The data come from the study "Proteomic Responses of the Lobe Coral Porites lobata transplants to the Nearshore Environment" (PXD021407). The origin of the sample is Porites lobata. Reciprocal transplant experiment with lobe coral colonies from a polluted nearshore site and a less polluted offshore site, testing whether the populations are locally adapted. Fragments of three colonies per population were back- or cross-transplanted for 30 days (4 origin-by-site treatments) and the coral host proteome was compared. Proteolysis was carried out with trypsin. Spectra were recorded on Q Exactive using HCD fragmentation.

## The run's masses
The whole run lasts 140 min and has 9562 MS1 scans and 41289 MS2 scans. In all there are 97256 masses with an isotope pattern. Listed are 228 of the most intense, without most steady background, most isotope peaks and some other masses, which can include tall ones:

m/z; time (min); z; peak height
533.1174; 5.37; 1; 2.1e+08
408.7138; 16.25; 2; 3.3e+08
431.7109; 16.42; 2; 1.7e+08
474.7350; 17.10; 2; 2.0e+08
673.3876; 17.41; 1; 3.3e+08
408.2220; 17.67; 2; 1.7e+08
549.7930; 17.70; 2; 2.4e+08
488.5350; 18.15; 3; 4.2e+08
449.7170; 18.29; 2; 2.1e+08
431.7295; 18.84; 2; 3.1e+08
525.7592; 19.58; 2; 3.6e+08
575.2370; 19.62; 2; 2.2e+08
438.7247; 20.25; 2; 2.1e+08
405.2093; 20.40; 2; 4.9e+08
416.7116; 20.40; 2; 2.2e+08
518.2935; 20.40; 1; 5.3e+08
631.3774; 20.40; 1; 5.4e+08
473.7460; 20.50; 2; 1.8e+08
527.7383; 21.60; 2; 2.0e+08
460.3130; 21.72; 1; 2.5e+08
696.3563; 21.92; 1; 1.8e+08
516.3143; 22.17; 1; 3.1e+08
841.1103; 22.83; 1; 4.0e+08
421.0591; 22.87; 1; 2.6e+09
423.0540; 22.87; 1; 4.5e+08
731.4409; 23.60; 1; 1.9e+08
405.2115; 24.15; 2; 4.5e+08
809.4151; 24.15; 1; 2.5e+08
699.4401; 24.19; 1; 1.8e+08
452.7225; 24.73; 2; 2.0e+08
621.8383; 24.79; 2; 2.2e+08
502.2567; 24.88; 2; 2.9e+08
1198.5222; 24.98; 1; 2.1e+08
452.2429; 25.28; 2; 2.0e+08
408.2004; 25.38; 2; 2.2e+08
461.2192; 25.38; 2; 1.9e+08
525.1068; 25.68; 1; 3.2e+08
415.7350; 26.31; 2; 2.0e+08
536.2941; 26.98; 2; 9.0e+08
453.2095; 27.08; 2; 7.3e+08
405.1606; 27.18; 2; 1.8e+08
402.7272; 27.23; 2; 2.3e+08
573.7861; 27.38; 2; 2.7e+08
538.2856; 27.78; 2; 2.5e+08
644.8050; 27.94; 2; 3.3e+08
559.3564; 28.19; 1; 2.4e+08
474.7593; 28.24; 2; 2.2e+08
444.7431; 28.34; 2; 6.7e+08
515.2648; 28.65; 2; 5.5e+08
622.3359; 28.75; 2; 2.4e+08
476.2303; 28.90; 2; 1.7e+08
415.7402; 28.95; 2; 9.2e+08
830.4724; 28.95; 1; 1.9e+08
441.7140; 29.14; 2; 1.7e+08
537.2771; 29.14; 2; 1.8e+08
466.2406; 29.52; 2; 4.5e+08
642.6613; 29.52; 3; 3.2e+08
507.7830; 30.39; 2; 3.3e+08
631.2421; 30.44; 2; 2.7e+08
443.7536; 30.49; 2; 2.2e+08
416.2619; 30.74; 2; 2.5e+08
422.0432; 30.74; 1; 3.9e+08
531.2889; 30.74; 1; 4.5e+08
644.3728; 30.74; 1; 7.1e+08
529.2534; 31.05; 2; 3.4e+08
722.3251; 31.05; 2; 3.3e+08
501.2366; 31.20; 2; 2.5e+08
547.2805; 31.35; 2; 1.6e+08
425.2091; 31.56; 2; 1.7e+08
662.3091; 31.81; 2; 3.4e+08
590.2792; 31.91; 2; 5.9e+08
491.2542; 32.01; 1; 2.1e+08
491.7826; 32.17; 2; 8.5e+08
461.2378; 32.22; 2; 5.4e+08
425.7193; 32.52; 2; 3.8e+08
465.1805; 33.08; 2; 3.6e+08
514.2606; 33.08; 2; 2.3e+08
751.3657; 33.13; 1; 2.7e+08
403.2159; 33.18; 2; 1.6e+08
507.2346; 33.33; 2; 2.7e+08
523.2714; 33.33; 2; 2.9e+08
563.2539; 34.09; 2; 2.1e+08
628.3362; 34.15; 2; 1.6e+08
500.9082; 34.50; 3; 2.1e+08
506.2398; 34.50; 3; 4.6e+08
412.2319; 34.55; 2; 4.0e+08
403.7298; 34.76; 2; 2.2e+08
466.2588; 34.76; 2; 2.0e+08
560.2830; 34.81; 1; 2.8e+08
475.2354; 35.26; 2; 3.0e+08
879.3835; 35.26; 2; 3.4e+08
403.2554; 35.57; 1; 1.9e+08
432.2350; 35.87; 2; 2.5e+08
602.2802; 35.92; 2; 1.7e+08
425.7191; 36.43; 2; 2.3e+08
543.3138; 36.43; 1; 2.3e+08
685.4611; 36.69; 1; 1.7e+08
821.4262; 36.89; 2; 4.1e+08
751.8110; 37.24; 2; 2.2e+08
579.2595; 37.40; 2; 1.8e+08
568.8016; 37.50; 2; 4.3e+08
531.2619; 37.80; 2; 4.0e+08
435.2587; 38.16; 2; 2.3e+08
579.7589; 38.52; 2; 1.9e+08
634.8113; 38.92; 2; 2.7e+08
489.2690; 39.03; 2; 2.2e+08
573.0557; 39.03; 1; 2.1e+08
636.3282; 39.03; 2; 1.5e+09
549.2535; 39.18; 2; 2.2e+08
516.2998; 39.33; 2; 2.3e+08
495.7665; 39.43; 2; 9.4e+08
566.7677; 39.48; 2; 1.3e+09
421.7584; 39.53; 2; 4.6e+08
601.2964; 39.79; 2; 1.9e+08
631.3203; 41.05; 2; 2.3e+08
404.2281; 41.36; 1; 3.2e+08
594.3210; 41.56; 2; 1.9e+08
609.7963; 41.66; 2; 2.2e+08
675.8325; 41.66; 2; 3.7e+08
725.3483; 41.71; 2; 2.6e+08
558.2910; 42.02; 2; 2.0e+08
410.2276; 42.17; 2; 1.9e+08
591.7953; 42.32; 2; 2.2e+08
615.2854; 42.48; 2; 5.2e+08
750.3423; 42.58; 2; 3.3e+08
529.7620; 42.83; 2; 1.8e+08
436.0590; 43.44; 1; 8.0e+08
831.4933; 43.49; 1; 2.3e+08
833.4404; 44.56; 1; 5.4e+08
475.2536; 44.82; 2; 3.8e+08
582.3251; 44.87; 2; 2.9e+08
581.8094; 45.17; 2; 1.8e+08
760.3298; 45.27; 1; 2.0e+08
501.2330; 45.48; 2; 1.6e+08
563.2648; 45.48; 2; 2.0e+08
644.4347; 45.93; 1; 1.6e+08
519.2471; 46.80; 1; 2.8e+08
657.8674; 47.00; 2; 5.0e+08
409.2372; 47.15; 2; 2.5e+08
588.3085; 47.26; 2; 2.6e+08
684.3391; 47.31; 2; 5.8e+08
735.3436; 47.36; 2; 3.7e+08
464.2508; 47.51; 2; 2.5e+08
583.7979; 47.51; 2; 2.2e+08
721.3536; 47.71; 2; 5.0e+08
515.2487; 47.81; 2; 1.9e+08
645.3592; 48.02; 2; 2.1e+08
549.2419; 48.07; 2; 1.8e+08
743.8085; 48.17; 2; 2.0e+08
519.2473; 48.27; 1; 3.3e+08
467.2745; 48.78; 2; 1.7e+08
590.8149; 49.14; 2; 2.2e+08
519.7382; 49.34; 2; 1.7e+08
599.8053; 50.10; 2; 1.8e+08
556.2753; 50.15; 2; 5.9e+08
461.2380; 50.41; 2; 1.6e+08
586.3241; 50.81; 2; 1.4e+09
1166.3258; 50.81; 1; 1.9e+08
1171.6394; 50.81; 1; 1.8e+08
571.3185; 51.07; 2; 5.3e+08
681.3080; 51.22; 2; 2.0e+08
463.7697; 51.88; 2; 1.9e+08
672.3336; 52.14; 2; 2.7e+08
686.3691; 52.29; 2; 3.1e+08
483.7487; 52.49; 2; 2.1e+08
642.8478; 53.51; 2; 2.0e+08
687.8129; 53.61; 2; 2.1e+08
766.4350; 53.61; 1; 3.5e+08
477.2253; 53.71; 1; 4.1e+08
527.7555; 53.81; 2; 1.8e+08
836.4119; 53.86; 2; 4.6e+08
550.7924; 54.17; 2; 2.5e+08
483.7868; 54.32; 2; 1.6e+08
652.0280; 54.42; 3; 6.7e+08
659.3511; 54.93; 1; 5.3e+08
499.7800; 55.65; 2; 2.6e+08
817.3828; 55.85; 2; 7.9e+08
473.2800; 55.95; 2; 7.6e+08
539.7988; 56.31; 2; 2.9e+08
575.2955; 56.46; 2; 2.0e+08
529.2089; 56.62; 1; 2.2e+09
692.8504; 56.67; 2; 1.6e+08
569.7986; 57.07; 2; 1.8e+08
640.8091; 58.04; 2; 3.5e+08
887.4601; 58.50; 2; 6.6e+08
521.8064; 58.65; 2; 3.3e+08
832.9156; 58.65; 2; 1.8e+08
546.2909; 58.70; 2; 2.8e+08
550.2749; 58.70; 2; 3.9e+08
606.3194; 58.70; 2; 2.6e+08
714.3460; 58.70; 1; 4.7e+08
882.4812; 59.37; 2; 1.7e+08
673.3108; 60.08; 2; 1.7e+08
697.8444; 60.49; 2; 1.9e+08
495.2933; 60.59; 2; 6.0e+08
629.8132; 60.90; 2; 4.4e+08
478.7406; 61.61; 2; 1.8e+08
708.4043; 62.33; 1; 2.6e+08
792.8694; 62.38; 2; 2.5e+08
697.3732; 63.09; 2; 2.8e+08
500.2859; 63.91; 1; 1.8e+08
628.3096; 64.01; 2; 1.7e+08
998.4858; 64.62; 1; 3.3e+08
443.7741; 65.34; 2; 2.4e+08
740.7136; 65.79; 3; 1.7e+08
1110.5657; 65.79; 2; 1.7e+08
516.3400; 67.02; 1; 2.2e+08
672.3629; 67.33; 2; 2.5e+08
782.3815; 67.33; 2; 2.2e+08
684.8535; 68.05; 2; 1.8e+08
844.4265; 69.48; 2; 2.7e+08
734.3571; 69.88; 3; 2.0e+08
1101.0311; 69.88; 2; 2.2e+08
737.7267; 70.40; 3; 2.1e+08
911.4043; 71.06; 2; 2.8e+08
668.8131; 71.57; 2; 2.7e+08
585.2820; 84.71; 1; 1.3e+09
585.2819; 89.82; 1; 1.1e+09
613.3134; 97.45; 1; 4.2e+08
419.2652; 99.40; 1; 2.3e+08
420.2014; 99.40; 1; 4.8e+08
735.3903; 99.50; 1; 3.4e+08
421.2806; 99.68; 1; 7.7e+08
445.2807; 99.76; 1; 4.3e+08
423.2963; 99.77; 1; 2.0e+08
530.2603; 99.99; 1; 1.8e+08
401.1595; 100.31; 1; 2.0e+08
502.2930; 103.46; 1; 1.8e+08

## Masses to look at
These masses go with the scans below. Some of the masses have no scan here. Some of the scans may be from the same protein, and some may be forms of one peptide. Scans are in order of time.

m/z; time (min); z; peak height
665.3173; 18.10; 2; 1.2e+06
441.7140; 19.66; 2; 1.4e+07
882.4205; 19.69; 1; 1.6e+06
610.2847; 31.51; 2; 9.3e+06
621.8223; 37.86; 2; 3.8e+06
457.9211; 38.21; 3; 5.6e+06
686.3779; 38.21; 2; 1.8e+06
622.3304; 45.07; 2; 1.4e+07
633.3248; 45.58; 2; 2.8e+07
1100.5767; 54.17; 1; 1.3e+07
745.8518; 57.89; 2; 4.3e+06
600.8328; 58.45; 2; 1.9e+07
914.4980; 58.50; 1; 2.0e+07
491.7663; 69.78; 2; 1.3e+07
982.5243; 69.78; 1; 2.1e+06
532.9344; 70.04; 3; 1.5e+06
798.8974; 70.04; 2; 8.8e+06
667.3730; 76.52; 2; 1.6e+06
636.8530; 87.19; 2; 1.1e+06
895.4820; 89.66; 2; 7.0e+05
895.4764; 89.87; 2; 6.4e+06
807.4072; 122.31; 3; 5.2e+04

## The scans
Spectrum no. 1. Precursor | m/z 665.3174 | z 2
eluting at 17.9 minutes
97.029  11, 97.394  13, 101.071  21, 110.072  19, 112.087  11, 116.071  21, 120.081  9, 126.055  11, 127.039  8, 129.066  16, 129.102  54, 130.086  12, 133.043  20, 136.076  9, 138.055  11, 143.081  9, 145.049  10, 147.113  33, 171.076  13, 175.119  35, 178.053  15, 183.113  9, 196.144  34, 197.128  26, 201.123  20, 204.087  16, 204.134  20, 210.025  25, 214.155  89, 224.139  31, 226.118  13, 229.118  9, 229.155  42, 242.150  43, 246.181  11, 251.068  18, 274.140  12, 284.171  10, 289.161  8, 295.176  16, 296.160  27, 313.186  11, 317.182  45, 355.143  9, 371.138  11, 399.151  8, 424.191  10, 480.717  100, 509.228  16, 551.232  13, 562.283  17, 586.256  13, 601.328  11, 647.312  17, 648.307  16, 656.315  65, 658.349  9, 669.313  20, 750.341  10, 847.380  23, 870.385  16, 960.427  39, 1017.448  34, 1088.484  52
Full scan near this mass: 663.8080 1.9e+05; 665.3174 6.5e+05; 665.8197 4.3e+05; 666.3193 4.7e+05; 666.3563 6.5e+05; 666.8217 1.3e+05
Shortlist: {"QIAGP(+15.99)P(+15.99)GDTGSP(+15.99)GK": "75%", "something else": "25%"}
From: VWFA domain-containing protein (PLOB_00010130, A0ABN8QS67), if the peptide is right
Ion assignments: 101.07 (a1), 129.07 (int(AG)), 129.10 (y1-H2O), 130.09 (y1-NH3), 143.08 (int(GP(+15.99)-CO)), 147.11 (y1), 171.08 (int(GP(+15.99))), 204.13 (y2), 214.16 (a2), 224.14 (b2-H2O), 242.15 (b2), 295.18 (b3-H2O), 296.16 (b3-NH3), 313.19 (b3), 317.18 (y3), 399.15 (int(P(+15.99)P(+15.99)GD)), 424.19 (y9^2), 480.72 (y10^2), 509.23 (y11^2), 562.28 (y6), 656.32 (precursor-H2O^2), 750.34 (b8-H2O), 847.38 (y9), 960.43 (y10), 1017.45 (y11), 1088.48 (y12)

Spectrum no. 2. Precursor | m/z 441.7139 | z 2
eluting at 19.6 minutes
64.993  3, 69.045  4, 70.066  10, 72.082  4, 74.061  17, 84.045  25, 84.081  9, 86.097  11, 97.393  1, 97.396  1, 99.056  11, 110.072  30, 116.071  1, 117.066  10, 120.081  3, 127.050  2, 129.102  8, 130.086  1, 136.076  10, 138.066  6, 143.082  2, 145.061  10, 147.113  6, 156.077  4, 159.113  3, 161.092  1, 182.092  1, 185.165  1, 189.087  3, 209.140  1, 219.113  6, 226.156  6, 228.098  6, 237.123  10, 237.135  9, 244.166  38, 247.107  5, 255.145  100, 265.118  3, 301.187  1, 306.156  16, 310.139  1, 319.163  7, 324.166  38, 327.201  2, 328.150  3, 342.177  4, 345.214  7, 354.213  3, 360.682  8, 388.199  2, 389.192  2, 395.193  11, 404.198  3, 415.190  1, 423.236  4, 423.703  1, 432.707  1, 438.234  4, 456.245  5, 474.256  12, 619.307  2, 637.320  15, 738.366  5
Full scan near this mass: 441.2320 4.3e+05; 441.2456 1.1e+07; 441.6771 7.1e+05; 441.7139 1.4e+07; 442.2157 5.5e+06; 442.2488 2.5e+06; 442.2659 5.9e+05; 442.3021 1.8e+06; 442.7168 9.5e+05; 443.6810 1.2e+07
Shortlist: {"GSTYETPK": "99%"}
From: Tox-ART-HYD1 domain-containing protein (PLOB_00048441, A0ABN8PUJ2)
Ion assignments: 70.07 (imm. P), 74.06 (imm. T), 84.05 (imm. E-H2O), 84.08 (imm. K-NH3), 117.07 (a2), 127.05 (b2-H2O), 129.10 (y1-H2O), 130.09 (y1-NH3), 136.08 (imm. Y), 145.06 (b2), 147.11 (y1), 226.16 (y2-H2O), 228.10 (b3-H2O), 244.17 (y2), 310.14 (int(ETP-H2O)), 319.16 (y5^2), 327.20 (y3-H2O), 328.15 (int(ETP)), 345.21 (y3), 360.68 (y6-H2O^2), 404.20 (y7-H2O^2), 432.71 (precursor-H2O^2), 456.25 (y4-H2O), 474.26 (y4), 619.31 (y5-H2O), 637.32 (y5), 738.37 (y6)

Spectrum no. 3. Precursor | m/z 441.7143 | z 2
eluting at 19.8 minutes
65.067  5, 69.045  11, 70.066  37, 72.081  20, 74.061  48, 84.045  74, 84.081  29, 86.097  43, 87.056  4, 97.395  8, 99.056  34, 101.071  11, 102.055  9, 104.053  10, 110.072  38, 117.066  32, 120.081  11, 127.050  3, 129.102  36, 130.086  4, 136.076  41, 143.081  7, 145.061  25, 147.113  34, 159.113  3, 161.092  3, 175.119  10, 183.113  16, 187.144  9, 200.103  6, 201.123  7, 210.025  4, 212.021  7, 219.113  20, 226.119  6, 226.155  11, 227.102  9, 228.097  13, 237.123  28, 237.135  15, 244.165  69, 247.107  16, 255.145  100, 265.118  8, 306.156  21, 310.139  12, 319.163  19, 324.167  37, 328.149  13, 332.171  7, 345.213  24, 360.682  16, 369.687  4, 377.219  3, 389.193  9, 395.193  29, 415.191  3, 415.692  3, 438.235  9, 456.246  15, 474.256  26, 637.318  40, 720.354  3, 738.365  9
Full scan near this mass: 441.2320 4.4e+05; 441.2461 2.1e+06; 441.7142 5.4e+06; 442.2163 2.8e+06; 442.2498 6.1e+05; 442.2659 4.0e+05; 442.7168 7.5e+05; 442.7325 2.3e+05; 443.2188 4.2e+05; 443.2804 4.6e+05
Same precursor as scan 2 and at about the same time. Recurring here: scan 2's b2, y1, y2, y3, y4, y5, y5^2 and y6.
Shortlist: {"GSTYETPK": "99%"}
From: Tox-ART-HYD1 domain-containing protein (PLOB_00048441, A0ABN8PUJ2)
Ion assignments: 70.07 (imm. P), 74.06 (imm. T), 84.05 (imm. E-H2O), 84.08 (imm. K-NH3), 102.06 (imm. E), 117.07 (a2), 127.05 (b2-H2O), 129.10 (y1-H2O), 130.09 (y1-NH3), 136.08 (imm. Y), 145.06 (b2), 147.11 (y1), 226.16 (y2-H2O), 228.10 (b3-H2O), 244.17 (y2), 310.14 (int(ETP-H2O)), 319.16 (y5^2), 328.15 (int(ETP)), 345.21 (y3), 360.68 (y6-H2O^2), 369.69 (y6^2), 456.25 (y4-H2O), 474.26 (y4), 637.32 (y5), 720.35 (y6-H2O), 738.37 (y6)

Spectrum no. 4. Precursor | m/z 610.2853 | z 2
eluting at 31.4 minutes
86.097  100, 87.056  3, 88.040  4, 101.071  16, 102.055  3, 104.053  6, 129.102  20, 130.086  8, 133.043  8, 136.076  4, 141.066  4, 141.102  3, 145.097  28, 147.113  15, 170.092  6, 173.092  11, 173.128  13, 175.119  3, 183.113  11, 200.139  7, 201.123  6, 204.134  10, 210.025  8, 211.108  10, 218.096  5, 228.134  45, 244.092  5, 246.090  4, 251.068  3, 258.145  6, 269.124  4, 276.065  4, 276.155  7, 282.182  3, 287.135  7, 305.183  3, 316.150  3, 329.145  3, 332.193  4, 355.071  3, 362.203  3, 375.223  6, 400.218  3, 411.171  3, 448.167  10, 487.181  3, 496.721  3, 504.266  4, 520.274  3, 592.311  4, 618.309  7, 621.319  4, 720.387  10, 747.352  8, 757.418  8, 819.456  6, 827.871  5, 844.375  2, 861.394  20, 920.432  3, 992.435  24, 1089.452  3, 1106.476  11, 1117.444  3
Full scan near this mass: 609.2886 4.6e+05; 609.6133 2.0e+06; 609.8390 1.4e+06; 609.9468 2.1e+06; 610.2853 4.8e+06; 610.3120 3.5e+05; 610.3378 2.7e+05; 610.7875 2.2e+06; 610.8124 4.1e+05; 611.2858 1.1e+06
Shortlist: {"INMNENEVEK": "99%"}
From: Tox-ART-HYD1 domain-containing protein (PLOB_00048441, A0ABN8PUJ2)
Ion assignments: 86.10 (imm. L/I), 87.06 (imm. N), 102.06 (imm. E), 104.05 (imm. M), 129.10 (y1-H2O), 130.09 (y1-NH3), 147.11 (y1), 200.14 (a2), 211.11 (b2-NH3), 218.10 (int(NM-CO)), 228.13 (b2), 244.09 (int(NE)), 246.09 (int(NM)), 258.15 (y2-H2O), 276.16 (y2), 375.22 (y3), 487.18 (int(NENE)), 496.72 (y8^2), 504.27 (y4), 618.31 (y5), 747.35 (y6), 844.38 (y7-NH3), 861.39 (y7), 992.44 (y8), 1089.45 (y9-NH3), 1106.48 (y9)

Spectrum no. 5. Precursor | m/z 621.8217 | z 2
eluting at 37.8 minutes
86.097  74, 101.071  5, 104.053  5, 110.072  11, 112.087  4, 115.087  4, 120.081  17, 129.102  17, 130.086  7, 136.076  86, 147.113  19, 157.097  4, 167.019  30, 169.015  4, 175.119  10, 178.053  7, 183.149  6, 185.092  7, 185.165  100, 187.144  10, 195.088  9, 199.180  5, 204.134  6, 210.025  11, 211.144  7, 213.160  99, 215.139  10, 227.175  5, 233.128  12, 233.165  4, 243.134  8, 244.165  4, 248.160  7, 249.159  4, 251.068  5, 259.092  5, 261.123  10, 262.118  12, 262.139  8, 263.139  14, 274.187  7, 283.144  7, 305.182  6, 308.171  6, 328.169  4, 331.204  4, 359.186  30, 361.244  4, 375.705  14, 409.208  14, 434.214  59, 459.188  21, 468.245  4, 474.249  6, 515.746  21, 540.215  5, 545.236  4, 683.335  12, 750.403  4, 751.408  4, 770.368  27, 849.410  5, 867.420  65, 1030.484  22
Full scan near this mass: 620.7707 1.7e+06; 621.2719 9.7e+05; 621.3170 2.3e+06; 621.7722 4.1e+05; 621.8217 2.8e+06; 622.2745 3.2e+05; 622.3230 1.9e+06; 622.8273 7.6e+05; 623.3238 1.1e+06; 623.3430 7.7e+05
Shortlist: {"VIYPSGGTYTGK": "99%"}
From: VWFA domain-containing protein (PLOB_00010130, A0ABN8QS67)
Ion assignments: 86.10 (imm. L/I), 129.10 (y1-H2O), 130.09 (y1-NH3), 136.08 (imm. Y), 147.11 (y1), 157.10 (int(PS-CO)), 185.09 (int(PS)), 185.17 (a2), 204.13 (y2), 213.16 (b2), 233.13 (int(YP-CO)), 261.12 (int(YP)), 305.18 (y3), 434.21 (y9^2), 468.25 (y4), 515.75 (y10^2), 683.34 (y7), 770.37 (y8), 849.41 (y9-H2O), 867.42 (y9), 1030.48 (y10)

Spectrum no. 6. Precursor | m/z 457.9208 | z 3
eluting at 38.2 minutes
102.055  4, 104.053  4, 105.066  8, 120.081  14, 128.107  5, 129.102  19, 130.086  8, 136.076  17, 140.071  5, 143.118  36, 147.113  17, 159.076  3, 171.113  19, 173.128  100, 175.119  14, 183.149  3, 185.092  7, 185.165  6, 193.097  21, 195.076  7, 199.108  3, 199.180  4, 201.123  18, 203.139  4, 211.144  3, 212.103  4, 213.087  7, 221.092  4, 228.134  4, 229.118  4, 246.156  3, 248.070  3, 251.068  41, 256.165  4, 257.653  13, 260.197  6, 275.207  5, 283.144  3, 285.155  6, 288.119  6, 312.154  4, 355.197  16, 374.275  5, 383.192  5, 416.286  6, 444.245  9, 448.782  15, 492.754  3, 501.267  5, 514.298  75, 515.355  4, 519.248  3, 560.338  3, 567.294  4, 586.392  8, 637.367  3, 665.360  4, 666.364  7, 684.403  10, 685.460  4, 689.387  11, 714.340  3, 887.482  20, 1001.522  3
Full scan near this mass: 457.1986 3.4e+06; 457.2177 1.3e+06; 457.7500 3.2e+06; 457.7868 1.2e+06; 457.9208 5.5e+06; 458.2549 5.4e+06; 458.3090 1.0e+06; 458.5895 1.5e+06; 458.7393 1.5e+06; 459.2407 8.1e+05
Shortlist: {"SLGLNPTEADVKK": "99%"}
From: EF-hand domain-containing protein (PLOB_00033100, A0ABN8S5X2)
Ion assignments: 102.06 (imm. E), 129.10 (y1-H2O), 130.09 (y1-NH3), 147.11 (y1), 173.13 (a2), 201.12 (b2), 275.21 (y2), 285.16 (int(GLN)), 374.28 (y3), 444.25 (y8^2), 492.75 (y9-NH3^2), 501.27 (y9^2), 560.34 (y5), 665.36 (b7-H2O), 689.39 (y6), 887.48 (y8), 1001.52 (y9)

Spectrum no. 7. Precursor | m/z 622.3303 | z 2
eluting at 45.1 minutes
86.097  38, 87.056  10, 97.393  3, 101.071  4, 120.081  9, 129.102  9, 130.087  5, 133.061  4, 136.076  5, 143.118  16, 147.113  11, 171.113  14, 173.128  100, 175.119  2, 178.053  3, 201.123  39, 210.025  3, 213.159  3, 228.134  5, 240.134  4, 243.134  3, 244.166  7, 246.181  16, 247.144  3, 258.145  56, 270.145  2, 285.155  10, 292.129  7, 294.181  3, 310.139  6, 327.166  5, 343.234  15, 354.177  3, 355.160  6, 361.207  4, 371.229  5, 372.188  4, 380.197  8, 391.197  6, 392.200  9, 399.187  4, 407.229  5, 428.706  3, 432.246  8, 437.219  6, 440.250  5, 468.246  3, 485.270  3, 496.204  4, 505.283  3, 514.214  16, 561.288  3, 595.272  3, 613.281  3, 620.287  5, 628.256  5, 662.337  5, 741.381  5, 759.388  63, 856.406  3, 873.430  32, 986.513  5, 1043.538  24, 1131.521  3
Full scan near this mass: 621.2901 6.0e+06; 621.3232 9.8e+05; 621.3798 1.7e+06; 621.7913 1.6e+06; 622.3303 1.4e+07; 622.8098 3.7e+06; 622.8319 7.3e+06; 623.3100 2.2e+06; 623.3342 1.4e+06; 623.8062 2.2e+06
Relative to scan 6, this peptide measures about 128.09 Da lighter. Shared peaks include scan 6's b2 and y1. Moved by the same mass, divided by the ion's charge: that scan's y3 to 246.18 (y2 here), y5 to 432.25 (y4 here), y6 to 561.29 (y5 here), y8 to 759.39 (y7 here), y8^2 to 380.20 (y7^2 here).
Shortlist: {"SLGLNPTEADVK": "99%"}
From: EF-hand domain-containing protein (PLOB_00033100, A0ABN8S5X2)
Ion assignments: 86.10 (imm. L/I), 87.06 (imm. N), 129.10 (y1-H2O), 130.09 (y1-NH3), 143.12 (int(LG-CO)), 147.11 (y1), 171.11 (int(LG)), 173.13 (a2), 201.12 (b2), 228.13 (int(LN)), 240.13 (b3-H2O), 246.18 (y2), 258.15 (b3), 285.16 (int(GLN)), 343.23 (a4), 361.21 (y3), 371.23 (b4), 380.20 (y7^2), 399.19 (int(PTEA)), 428.71 (y8-NH3^2), 432.25 (y4), 437.22 (y8^2), 468.25 (b5-NH3), 485.27 (b5), 514.21 (int(PTEAD)), 561.29 (y5), 613.28 (int(PTEADV)), 662.34 (y6), 741.38 (y7-H2O), 759.39 (y7), 856.41 (y8-NH3), 873.43 (y8), 986.51 (y9), 1043.54 (y10)

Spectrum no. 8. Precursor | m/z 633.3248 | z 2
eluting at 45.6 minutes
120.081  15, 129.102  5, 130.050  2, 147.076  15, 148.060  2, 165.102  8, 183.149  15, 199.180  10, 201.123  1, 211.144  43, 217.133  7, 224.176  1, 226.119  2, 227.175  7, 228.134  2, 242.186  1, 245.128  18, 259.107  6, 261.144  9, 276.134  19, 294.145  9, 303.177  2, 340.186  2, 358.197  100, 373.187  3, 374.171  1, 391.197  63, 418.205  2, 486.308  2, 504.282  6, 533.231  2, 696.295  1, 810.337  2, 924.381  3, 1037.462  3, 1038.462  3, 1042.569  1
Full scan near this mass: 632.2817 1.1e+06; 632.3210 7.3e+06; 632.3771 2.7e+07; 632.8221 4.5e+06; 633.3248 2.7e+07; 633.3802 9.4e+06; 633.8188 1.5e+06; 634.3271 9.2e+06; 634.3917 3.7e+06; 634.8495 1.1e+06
Shortlist: {"ILLNNYDDAGR with an M+2 precursor": "90%"}
From: Tox-ART-HYD1 domain-containing protein (PLOB_00048441, A0ABN8PUJ2)
Ion assignments: 199.18 (a2), 227.18 (b2), 303.18 (y3), 418.21 (y4), 533.23 (y5), 696.30 (y6), 810.34 (y7), 924.38 (y8), 1037.46 (y9), 1038.46 (y9 iso1)

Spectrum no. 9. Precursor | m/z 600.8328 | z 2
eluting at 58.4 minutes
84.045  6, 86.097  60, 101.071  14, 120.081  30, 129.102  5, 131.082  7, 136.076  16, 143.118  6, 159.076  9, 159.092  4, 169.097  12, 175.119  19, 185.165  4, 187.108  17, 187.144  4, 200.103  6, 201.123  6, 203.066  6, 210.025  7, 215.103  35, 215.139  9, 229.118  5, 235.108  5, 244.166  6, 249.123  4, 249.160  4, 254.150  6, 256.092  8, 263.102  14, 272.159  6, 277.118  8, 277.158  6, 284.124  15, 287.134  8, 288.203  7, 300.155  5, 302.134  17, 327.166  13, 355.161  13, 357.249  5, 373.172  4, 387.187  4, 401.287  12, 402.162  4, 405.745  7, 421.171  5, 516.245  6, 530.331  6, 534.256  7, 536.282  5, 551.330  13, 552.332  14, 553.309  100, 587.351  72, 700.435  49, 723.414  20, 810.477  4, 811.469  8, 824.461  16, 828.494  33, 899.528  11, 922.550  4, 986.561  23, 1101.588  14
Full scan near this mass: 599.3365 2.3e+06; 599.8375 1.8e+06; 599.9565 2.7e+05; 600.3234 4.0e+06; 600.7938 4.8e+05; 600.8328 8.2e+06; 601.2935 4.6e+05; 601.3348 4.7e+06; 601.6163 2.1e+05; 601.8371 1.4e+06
Shortlist: {"VDSAQLGEILR": "99%"}
From: EF-hand domain-containing protein (PLOB_00033100, A0ABN8S5X2)
Ion assignments: 84.05 (imm. E-H2O), 86.10 (imm. L/I), 101.07 (imm. Q), 131.08 (int(SA-CO)), 159.08 (int(SA)), 175.12 (y1), 187.11 (a2), 200.10 (int(AQ)), 203.07 (int(DS)), 215.10 (b2), 284.12 (b3-H2O), 287.13 (int(SAQ)), 288.20 (y2), 300.16 (int(LGE)), 302.13 (b3), 355.16 (b4-H2O), 373.17 (b4), 401.29 (y3), 402.16 (int(DSAQ)), 405.75 (y7-H2O^2), 530.33 (y4), 587.35 (y5), 700.44 (y6), 810.48 (y7-H2O), 811.47 (y7-NH3), 828.49 (y7), 899.53 (y8), 986.56 (y9), 1101.59 (y10)

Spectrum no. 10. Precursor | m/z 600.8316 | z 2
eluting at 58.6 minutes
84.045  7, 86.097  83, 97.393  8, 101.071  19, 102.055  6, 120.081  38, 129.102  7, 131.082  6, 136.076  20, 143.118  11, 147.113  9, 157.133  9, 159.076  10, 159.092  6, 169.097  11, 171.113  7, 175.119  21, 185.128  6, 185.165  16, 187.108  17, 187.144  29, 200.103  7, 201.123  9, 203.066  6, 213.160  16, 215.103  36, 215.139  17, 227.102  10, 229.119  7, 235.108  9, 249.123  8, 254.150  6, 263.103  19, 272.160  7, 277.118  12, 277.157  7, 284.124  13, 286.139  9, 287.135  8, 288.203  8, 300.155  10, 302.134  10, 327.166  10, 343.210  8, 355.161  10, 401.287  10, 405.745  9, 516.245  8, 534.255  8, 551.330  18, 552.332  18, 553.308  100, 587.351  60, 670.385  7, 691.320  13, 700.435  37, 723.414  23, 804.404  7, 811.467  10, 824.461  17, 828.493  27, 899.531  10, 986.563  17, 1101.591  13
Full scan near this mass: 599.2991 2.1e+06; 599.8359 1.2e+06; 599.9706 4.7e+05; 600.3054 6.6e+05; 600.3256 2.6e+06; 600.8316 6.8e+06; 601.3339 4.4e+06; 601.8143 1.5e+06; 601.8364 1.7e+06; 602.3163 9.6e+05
The same precursor as scan 9 and at about the same time. Recurring here: scan 9's y2, y3, y5, y6, y7, y8, y9 and y10.
Shortlist: {"VDSAQLGEILR": "99%"}
From: EF-hand domain-containing protein (PLOB_00033100, A0ABN8S5X2)
Ion assignments: 84.05 (imm. E-H2O), 86.10 (imm. L/I), 101.07 (imm. Q), 102.06 (imm. E), 175.12 (y1), 187.11 (a2), 215.10 (b2), 284.12 (b3-H2O), 287.14 (int(SAQ)), 288.20 (y2), 300.16 (int(LGE)), 302.13 (b3), 355.16 (b4-H2O), 401.29 (y3), 405.75 (y7-H2O^2), 587.35 (y5), 700.44 (y6), 811.47 (y7-NH3), 828.49 (y7), 899.53 (y8), 986.56 (y9), 1101.59 (y10)

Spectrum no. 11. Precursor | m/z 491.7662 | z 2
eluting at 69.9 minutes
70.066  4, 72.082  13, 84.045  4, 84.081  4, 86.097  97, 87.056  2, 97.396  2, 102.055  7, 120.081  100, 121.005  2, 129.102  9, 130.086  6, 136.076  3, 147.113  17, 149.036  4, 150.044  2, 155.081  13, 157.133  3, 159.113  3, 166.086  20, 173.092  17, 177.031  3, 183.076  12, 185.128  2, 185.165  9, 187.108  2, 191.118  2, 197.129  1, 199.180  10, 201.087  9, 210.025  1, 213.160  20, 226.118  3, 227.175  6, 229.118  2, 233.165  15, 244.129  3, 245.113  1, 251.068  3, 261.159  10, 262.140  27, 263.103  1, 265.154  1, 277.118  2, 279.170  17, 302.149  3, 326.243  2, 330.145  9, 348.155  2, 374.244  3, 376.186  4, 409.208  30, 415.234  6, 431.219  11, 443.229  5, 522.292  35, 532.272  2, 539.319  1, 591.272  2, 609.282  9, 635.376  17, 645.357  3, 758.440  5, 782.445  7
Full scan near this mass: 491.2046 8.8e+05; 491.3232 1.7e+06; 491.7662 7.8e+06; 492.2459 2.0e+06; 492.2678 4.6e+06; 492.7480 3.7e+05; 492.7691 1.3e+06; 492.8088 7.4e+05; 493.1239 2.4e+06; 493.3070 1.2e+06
Shortlist: {"EAFLLFDK": "99%"}
From: EF-hand domain-containing protein (PLOB_00033100, A0ABN8S5X2)
Ion assignments: 84.05 (imm. E-H2O), 84.08 (imm. K-NH3), 86.10 (imm. L/I), 102.06 (a1), 120.08 (imm. F), 129.10 (y1-H2O), 130.09 (y1-NH3), 147.11 (y1), 173.09 (a2), 183.08 (b2-H2O), 199.18 (int(LL-CO)), 201.09 (b2), 227.18 (int(LL)), 233.17 (int(FL-CO)), 244.13 (y2-H2O), 245.11 (y2-NH3), 261.16 (int(FL)), 262.14 (y2), 263.10 (int(FD)), 330.15 (b3-H2O), 348.16 (b3), 374.24 (int(FLL)), 376.19 (int(LFD)), 409.21 (y3), 443.23 (b4-H2O), 522.29 (y4), 635.38 (y5), 782.45 (y6)

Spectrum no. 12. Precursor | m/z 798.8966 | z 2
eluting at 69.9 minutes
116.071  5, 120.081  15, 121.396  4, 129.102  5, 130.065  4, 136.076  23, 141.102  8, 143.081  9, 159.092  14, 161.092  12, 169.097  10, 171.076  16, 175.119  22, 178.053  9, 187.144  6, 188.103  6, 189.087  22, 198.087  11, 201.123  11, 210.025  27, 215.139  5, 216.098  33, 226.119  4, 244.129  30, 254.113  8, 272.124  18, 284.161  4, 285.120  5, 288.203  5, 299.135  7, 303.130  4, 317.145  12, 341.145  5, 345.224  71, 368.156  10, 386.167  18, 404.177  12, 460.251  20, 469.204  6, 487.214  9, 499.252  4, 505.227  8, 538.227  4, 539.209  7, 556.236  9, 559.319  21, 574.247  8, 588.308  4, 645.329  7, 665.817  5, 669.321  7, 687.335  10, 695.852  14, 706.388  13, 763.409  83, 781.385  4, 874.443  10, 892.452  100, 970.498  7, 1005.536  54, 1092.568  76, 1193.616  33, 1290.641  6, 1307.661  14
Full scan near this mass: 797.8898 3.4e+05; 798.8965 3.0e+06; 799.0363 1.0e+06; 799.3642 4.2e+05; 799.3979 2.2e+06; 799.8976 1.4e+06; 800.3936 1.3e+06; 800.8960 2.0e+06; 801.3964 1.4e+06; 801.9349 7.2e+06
Shortlist: {"TSTNTSIEGFVDGLR": "99%"}
From: EF-hand domain-containing protein (PLOB_00033100, A0ABN8S5X2)
Ion assignments: 120.08 (imm. F), 161.09 (a2), 171.08 (b2-H2O), 175.12 (y1), 188.10 (int(TN-CO)), 189.09 (b2), 198.09 (int(TN-H2O)), 201.12 (int(SI)), 216.10 (int(TN)), 272.12 (b3-H2O), 285.12 (int(STN-H2O)), 288.20 (y2), 299.14 (int(TNT-H2O)), 303.13 (int(STN)), 317.15 (int(TNT)), 345.22 (y3), 386.17 (b4-H2O), 404.18 (b4), 460.25 (y4), 487.21 (b5-H2O), 505.23 (b5), 559.32 (y5), 574.25 (b6-H2O), 588.31 (y11-H2O^2), 645.33 (y12-H2O^2), 687.34 (b7-H2O), 695.85 (y13-H2O^2), 706.39 (y6), 763.41 (y7), 874.44 (y8-H2O), 892.45 (y8), 1005.54 (y9), 1092.57 (y10), 1193.62 (y11), 1290.64 (y12-NH3), 1307.66 (y12)

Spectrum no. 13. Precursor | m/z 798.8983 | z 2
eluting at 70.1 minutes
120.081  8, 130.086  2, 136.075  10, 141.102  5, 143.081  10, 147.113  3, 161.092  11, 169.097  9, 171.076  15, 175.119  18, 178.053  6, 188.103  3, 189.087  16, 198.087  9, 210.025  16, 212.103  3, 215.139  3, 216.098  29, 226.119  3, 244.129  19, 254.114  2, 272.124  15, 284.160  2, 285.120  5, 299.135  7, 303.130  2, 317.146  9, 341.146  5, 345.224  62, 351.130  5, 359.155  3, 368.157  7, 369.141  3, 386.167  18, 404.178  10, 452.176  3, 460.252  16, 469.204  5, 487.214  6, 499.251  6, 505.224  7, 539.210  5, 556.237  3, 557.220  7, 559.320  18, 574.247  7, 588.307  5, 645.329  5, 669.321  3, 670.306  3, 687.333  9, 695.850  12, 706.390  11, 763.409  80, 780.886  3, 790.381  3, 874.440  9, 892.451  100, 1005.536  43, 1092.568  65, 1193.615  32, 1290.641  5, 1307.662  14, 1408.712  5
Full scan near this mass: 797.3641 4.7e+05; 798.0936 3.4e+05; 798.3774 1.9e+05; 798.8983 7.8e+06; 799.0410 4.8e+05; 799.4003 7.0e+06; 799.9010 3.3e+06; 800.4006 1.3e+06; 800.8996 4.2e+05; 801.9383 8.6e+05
Same precursor as scan 12 and at about the same time. Shared peaks include scan 12's y5, y6, y7, y8, y9, y10, y11 and y12.
Shortlist: {"TSTNTSIEGFVDGLR": "99%"}
From: EF-hand domain-containing protein (PLOB_00033100, A0ABN8S5X2)
Ion assignments: 120.08 (imm. F), 161.09 (a2), 171.08 (b2-H2O), 175.12 (y1), 188.10 (int(TN-CO)), 189.09 (b2), 198.09 (int(TN-H2O)), 216.10 (int(TN)), 272.12 (b3-H2O), 285.12 (int(STN-H2O)), 299.14 (int(TNT-H2O)), 303.13 (int(STN)), 317.15 (int(TNT)), 345.22 (y3), 386.17 (b4-H2O), 404.18 (b4), 460.25 (y4), 487.21 (b5-H2O), 505.22 (b5), 559.32 (y5), 574.25 (b6-H2O), 588.31 (y11-H2O^2), 645.33 (y12-H2O^2), 687.33 (b7-H2O), 695.85 (y13-H2O^2), 706.39 (y6), 763.41 (y7), 790.38 (precursor-NH3^2), 874.44 (y8-H2O), 892.45 (y8), 1005.54 (y9), 1092.57 (y10), 1193.62 (y11), 1290.64 (y12-NH3), 1307.66 (y12), 1408.71 (y13)

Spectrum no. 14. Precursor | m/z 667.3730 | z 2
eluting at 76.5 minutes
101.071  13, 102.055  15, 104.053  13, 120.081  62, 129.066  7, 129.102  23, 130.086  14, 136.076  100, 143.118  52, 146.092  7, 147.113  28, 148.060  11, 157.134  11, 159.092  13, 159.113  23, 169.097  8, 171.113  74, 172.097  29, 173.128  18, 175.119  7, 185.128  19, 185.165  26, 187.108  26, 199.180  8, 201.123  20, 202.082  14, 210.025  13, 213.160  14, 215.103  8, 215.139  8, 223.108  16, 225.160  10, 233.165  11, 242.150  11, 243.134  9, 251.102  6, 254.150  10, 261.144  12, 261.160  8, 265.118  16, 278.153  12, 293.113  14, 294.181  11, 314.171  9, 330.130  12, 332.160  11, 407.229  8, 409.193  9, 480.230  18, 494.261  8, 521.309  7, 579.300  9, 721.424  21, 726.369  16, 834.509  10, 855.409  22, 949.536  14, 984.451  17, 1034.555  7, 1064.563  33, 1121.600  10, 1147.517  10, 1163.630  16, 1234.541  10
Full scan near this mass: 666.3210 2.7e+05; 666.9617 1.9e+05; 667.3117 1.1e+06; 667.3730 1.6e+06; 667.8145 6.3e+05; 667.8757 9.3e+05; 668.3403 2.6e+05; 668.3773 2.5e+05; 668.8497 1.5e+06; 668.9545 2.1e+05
Shortlist: {"VAVDDLSLNIFK": "99%"}
From: ABC transporter domain-containing protein (PLOB_00003797, A0ABN8Q937)
Ion assignments: 120.08 (imm. F), 129.10 (y1-H2O), 130.09 (y1-NH3), 143.12 (a2), 147.11 (y1), 171.11 (b2), 294.18 (y2), 330.13 (int(VDD)), 521.31 (y4), 721.42 (y6), 834.51 (y7), 949.54 (y8), 1064.56 (y9), 1163.63 (y10)

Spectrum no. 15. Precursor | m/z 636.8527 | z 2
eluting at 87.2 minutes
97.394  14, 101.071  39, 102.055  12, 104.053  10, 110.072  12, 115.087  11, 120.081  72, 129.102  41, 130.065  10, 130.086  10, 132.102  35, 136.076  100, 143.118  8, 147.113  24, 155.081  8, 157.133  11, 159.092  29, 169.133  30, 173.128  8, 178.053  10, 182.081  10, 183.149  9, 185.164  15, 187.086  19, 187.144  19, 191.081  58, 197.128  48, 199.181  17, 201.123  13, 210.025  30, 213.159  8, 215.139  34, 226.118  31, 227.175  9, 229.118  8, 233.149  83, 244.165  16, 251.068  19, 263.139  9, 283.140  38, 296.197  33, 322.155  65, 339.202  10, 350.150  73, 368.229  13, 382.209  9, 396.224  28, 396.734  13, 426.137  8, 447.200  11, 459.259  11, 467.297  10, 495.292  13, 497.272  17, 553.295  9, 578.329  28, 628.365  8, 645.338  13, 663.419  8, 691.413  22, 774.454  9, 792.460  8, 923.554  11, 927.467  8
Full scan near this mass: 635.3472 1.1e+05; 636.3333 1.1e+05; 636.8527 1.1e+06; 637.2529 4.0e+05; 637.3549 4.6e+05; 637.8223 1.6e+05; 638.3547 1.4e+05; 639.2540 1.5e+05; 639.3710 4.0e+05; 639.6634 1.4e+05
Shortlist: {"YWPVVGPQITL": "99%"}
From: Beta-galactosidase (PLOB_00050005, A0ABN8Q0Y9)
Ion assignments: 101.07 (imm. Q), 132.10 (y1), 136.08 (imm. Y), 159.09 (imm. W), 215.14 (y2-H2O), 233.15 (y2), 283.14 (int(GPQ)), 296.20 (int(PVV)), 322.16 (a2), 339.20 (int(PQI)), 350.15 (b2), 382.21 (int(VGPQ)), 396.22 (int(GPQI)), 447.20 (b3), 578.33 (int(PVVGPQ)), 628.37 (y6), 645.34 (b5), 923.55 (y9), 927.47 (b8)

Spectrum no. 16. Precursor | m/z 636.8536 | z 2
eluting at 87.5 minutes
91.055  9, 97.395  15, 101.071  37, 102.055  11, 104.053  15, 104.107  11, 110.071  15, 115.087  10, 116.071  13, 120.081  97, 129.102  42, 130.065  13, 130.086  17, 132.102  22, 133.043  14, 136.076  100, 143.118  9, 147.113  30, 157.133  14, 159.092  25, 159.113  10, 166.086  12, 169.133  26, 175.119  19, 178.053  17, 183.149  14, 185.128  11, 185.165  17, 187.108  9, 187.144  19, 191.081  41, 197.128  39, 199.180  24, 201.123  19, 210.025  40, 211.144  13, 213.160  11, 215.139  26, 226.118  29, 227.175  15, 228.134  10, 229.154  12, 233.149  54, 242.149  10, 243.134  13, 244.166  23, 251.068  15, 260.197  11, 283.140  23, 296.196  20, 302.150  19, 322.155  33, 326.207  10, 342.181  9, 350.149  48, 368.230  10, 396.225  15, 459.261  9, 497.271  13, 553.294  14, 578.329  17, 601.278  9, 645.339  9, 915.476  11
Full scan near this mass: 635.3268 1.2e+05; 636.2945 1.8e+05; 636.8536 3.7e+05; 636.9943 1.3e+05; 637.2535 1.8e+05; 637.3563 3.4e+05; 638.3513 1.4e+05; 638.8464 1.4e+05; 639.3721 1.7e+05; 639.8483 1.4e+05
Same precursor as scan 15 and at about the same time. Recurring here: scan 15's b2, b5, y1 and y2.
Shortlist: {"YWPVVGPQITL": "70%", "something else": "30%"}
From: Beta-galactosidase (PLOB_00050005, A0ABN8Q0Y9), if the peptide is right
Ion assignments: 101.07 (imm. Q), 132.10 (y1), 136.08 (imm. Y), 159.09 (imm. W), 215.14 (y2-H2O), 233.15 (y2), 283.14 (int(GPQ)), 296.20 (int(PVV)), 322.16 (a2), 350.15 (b2), 396.23 (int(GPQI)), 578.33 (int(PVVGPQ)), 645.34 (b5)

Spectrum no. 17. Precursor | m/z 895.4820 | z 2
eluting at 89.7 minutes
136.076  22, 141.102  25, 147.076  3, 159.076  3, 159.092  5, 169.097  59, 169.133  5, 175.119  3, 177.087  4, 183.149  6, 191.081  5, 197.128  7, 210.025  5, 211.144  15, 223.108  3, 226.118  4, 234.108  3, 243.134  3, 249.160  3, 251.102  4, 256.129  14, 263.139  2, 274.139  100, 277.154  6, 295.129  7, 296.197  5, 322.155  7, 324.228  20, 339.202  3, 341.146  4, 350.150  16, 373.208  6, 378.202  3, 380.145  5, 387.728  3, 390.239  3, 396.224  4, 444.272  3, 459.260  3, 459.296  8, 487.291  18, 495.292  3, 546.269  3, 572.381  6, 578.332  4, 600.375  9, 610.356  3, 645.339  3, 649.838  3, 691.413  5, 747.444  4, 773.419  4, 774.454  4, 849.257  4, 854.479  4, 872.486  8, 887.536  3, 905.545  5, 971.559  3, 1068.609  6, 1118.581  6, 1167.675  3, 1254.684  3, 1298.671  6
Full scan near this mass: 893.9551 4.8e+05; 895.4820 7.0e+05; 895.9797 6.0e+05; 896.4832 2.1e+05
Shortlist: {"YWPVVGPQITLYVPAS": "90%"}
From: Beta-galactosidase (PLOB_00050005, A0ABN8Q0Y9)
Ion assignments: 136.08 (imm. Y), 159.08 (y2-H2O), 159.09 (imm. W), 177.09 (y2), 256.13 (y3-H2O), 274.14 (y3), 296.20 (int(PVV)), 322.16 (a2), 339.20 (int(PQI)), 350.15 (b2), 373.21 (y4), 378.20 (int(TLY)), 396.22 (int(GPQI)), 546.27 (b4), 578.33 (int(PVVGPQ)), 645.34 (b5), 1254.68 (b11)

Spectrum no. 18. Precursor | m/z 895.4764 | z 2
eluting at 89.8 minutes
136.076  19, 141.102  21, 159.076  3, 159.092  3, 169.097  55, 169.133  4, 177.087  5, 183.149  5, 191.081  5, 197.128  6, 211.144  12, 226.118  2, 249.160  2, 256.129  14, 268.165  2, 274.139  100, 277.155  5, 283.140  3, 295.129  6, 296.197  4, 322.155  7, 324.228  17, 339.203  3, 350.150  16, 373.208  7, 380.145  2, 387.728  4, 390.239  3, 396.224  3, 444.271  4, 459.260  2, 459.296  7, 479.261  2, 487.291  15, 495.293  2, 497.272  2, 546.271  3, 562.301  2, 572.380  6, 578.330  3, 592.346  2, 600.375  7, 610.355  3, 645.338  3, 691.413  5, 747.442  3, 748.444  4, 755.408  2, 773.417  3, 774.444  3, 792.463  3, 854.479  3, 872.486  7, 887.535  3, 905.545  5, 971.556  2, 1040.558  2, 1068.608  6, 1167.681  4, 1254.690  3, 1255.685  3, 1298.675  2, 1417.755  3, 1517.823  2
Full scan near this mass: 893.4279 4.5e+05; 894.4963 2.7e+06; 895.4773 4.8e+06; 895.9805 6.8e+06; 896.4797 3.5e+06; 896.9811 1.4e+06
The same precursor as scan 17 and at about the same time. Recurring here: scan 17's b2, b4, b5, b11, y2, y3 and y4.
Shortlist: {"YWPVVGPQITLYVPAS": "99%"}
From: Beta-galactosidase (PLOB_00050005, A0ABN8Q0Y9)
Ion assignments: 136.08 (imm. Y), 141.10 (int(PA-CO)), 159.08 (y2-H2O), 159.09 (imm. W), 169.10 (int(PA)), 169.13 (int(PV-CO)), 177.09 (y2), 197.13 (int(PV)), 226.12 (int(PQ)), 249.16 (int(LY-CO)), 256.13 (y3-H2O), 268.17 (int(VPA)), 274.14 (y3), 277.16 (int(LY)), 283.14 (int(GPQ)), 296.20 (int(PVV)), 322.16 (a2), 339.20 (int(PQI)), 350.15 (b2), 373.21 (y4), 396.22 (int(GPQI)), 546.27 (b4), 578.33 (int(PVVGPQ)), 645.34 (b5), 1040.56 (b9), 1254.69 (b11), 1255.69 (b11 iso1), 1417.76 (b12)

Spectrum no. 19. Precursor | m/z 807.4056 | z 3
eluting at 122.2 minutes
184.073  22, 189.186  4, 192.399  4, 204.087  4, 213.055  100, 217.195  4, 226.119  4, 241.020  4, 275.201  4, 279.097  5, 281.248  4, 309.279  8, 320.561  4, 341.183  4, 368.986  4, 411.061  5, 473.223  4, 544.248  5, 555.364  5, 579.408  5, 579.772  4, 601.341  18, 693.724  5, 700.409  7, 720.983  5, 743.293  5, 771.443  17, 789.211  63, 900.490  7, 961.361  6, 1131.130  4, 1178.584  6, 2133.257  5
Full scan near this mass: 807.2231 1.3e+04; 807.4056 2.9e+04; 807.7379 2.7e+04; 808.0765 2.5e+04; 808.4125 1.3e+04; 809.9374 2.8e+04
Shortlist: no confident match

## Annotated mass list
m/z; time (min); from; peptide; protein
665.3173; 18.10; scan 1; QIAGP(+15.99)P(+15.99)GDTGSP(+15.99)GK (uncertain); VWFA domain-containing protein (A0ABN8QS67), if the peptide is right
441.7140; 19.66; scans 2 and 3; GSTYETPK; Tox-ART-HYD1 domain-containing protein (A0ABN8PUJ2)
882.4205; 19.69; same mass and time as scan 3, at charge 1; GSTYETPK; Tox-ART-HYD1 domain-containing protein (A0ABN8PUJ2)
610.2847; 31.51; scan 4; INMNENEVEK; Tox-ART-HYD1 domain-containing protein (A0ABN8PUJ2)
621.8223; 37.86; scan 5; VIYPSGGTYTGK; VWFA domain-containing protein (A0ABN8QS67)
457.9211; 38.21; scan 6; SLGLNPTEADVKK; EF-hand domain-containing protein (A0ABN8S5X2)
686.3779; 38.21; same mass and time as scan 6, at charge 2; SLGLNPTEADVKK; EF-hand domain-containing protein (A0ABN8S5X2)
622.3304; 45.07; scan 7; SLGLNPTEADVK; EF-hand domain-containing protein (A0ABN8S5X2)
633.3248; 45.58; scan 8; ILLNNYDDAGR with an M+2 precursor; Tox-ART-HYD1 domain-containing protein (A0ABN8PUJ2)
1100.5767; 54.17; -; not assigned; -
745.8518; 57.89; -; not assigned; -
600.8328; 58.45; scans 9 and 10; VDSAQLGEILR; EF-hand domain-containing protein (A0ABN8S5X2)
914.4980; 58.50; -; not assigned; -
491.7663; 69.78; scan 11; EAFLLFDK; EF-hand domain-containing protein (A0ABN8S5X2)
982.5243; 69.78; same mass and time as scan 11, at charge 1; EAFLLFDK; EF-hand domain-containing protein (A0ABN8S5X2)
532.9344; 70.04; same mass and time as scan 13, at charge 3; TSTNTSIEGFVDGLR; EF-hand domain-containing protein (A0ABN8S5X2)
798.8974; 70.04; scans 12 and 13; TSTNTSIEGFVDGLR; EF-hand domain-containing protein (A0ABN8S5X2)
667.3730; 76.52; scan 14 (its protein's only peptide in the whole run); VAVDDLSLNIFK; ABC transporter domain-containing protein (A0ABN8Q937) (rests on one peptide)
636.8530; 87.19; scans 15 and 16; YWPVVGPQITL; Beta-galactosidase (A0ABN8Q0Y9)
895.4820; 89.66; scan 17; YWPVVGPQITLYVPAS; Beta-galactosidase (A0ABN8Q0Y9)
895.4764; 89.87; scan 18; YWPVVGPQITLYVPAS; Beta-galactosidase (A0ABN8Q0Y9)
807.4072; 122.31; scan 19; not assigned; -

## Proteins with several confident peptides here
- Scans 2, 3, 4 and 8: 3 peptides of Tox-ART-HYD1 domain-containing protein (PLOB_00048441, A0ABN8PUJ2). These scans cover residues 185-192, 215-225 and 242-251 of its 282 residues.
- Scans 6, 7, 9, 10, 11, 12 and 13: 5 peptides of EF-hand domain-containing protein (PLOB_00033100, A0ABN8S5X2). These scans cover residues 48-55, 61-84 and 113-127 of its 179 residues.
- Scans 15, 17 and 18: 2 peptides of Beta-galactosidase (PLOB_00050005, A0ABN8Q0Y9). These scans cover residues 578-593 of its 677 residues. Scan 16 may belong here too.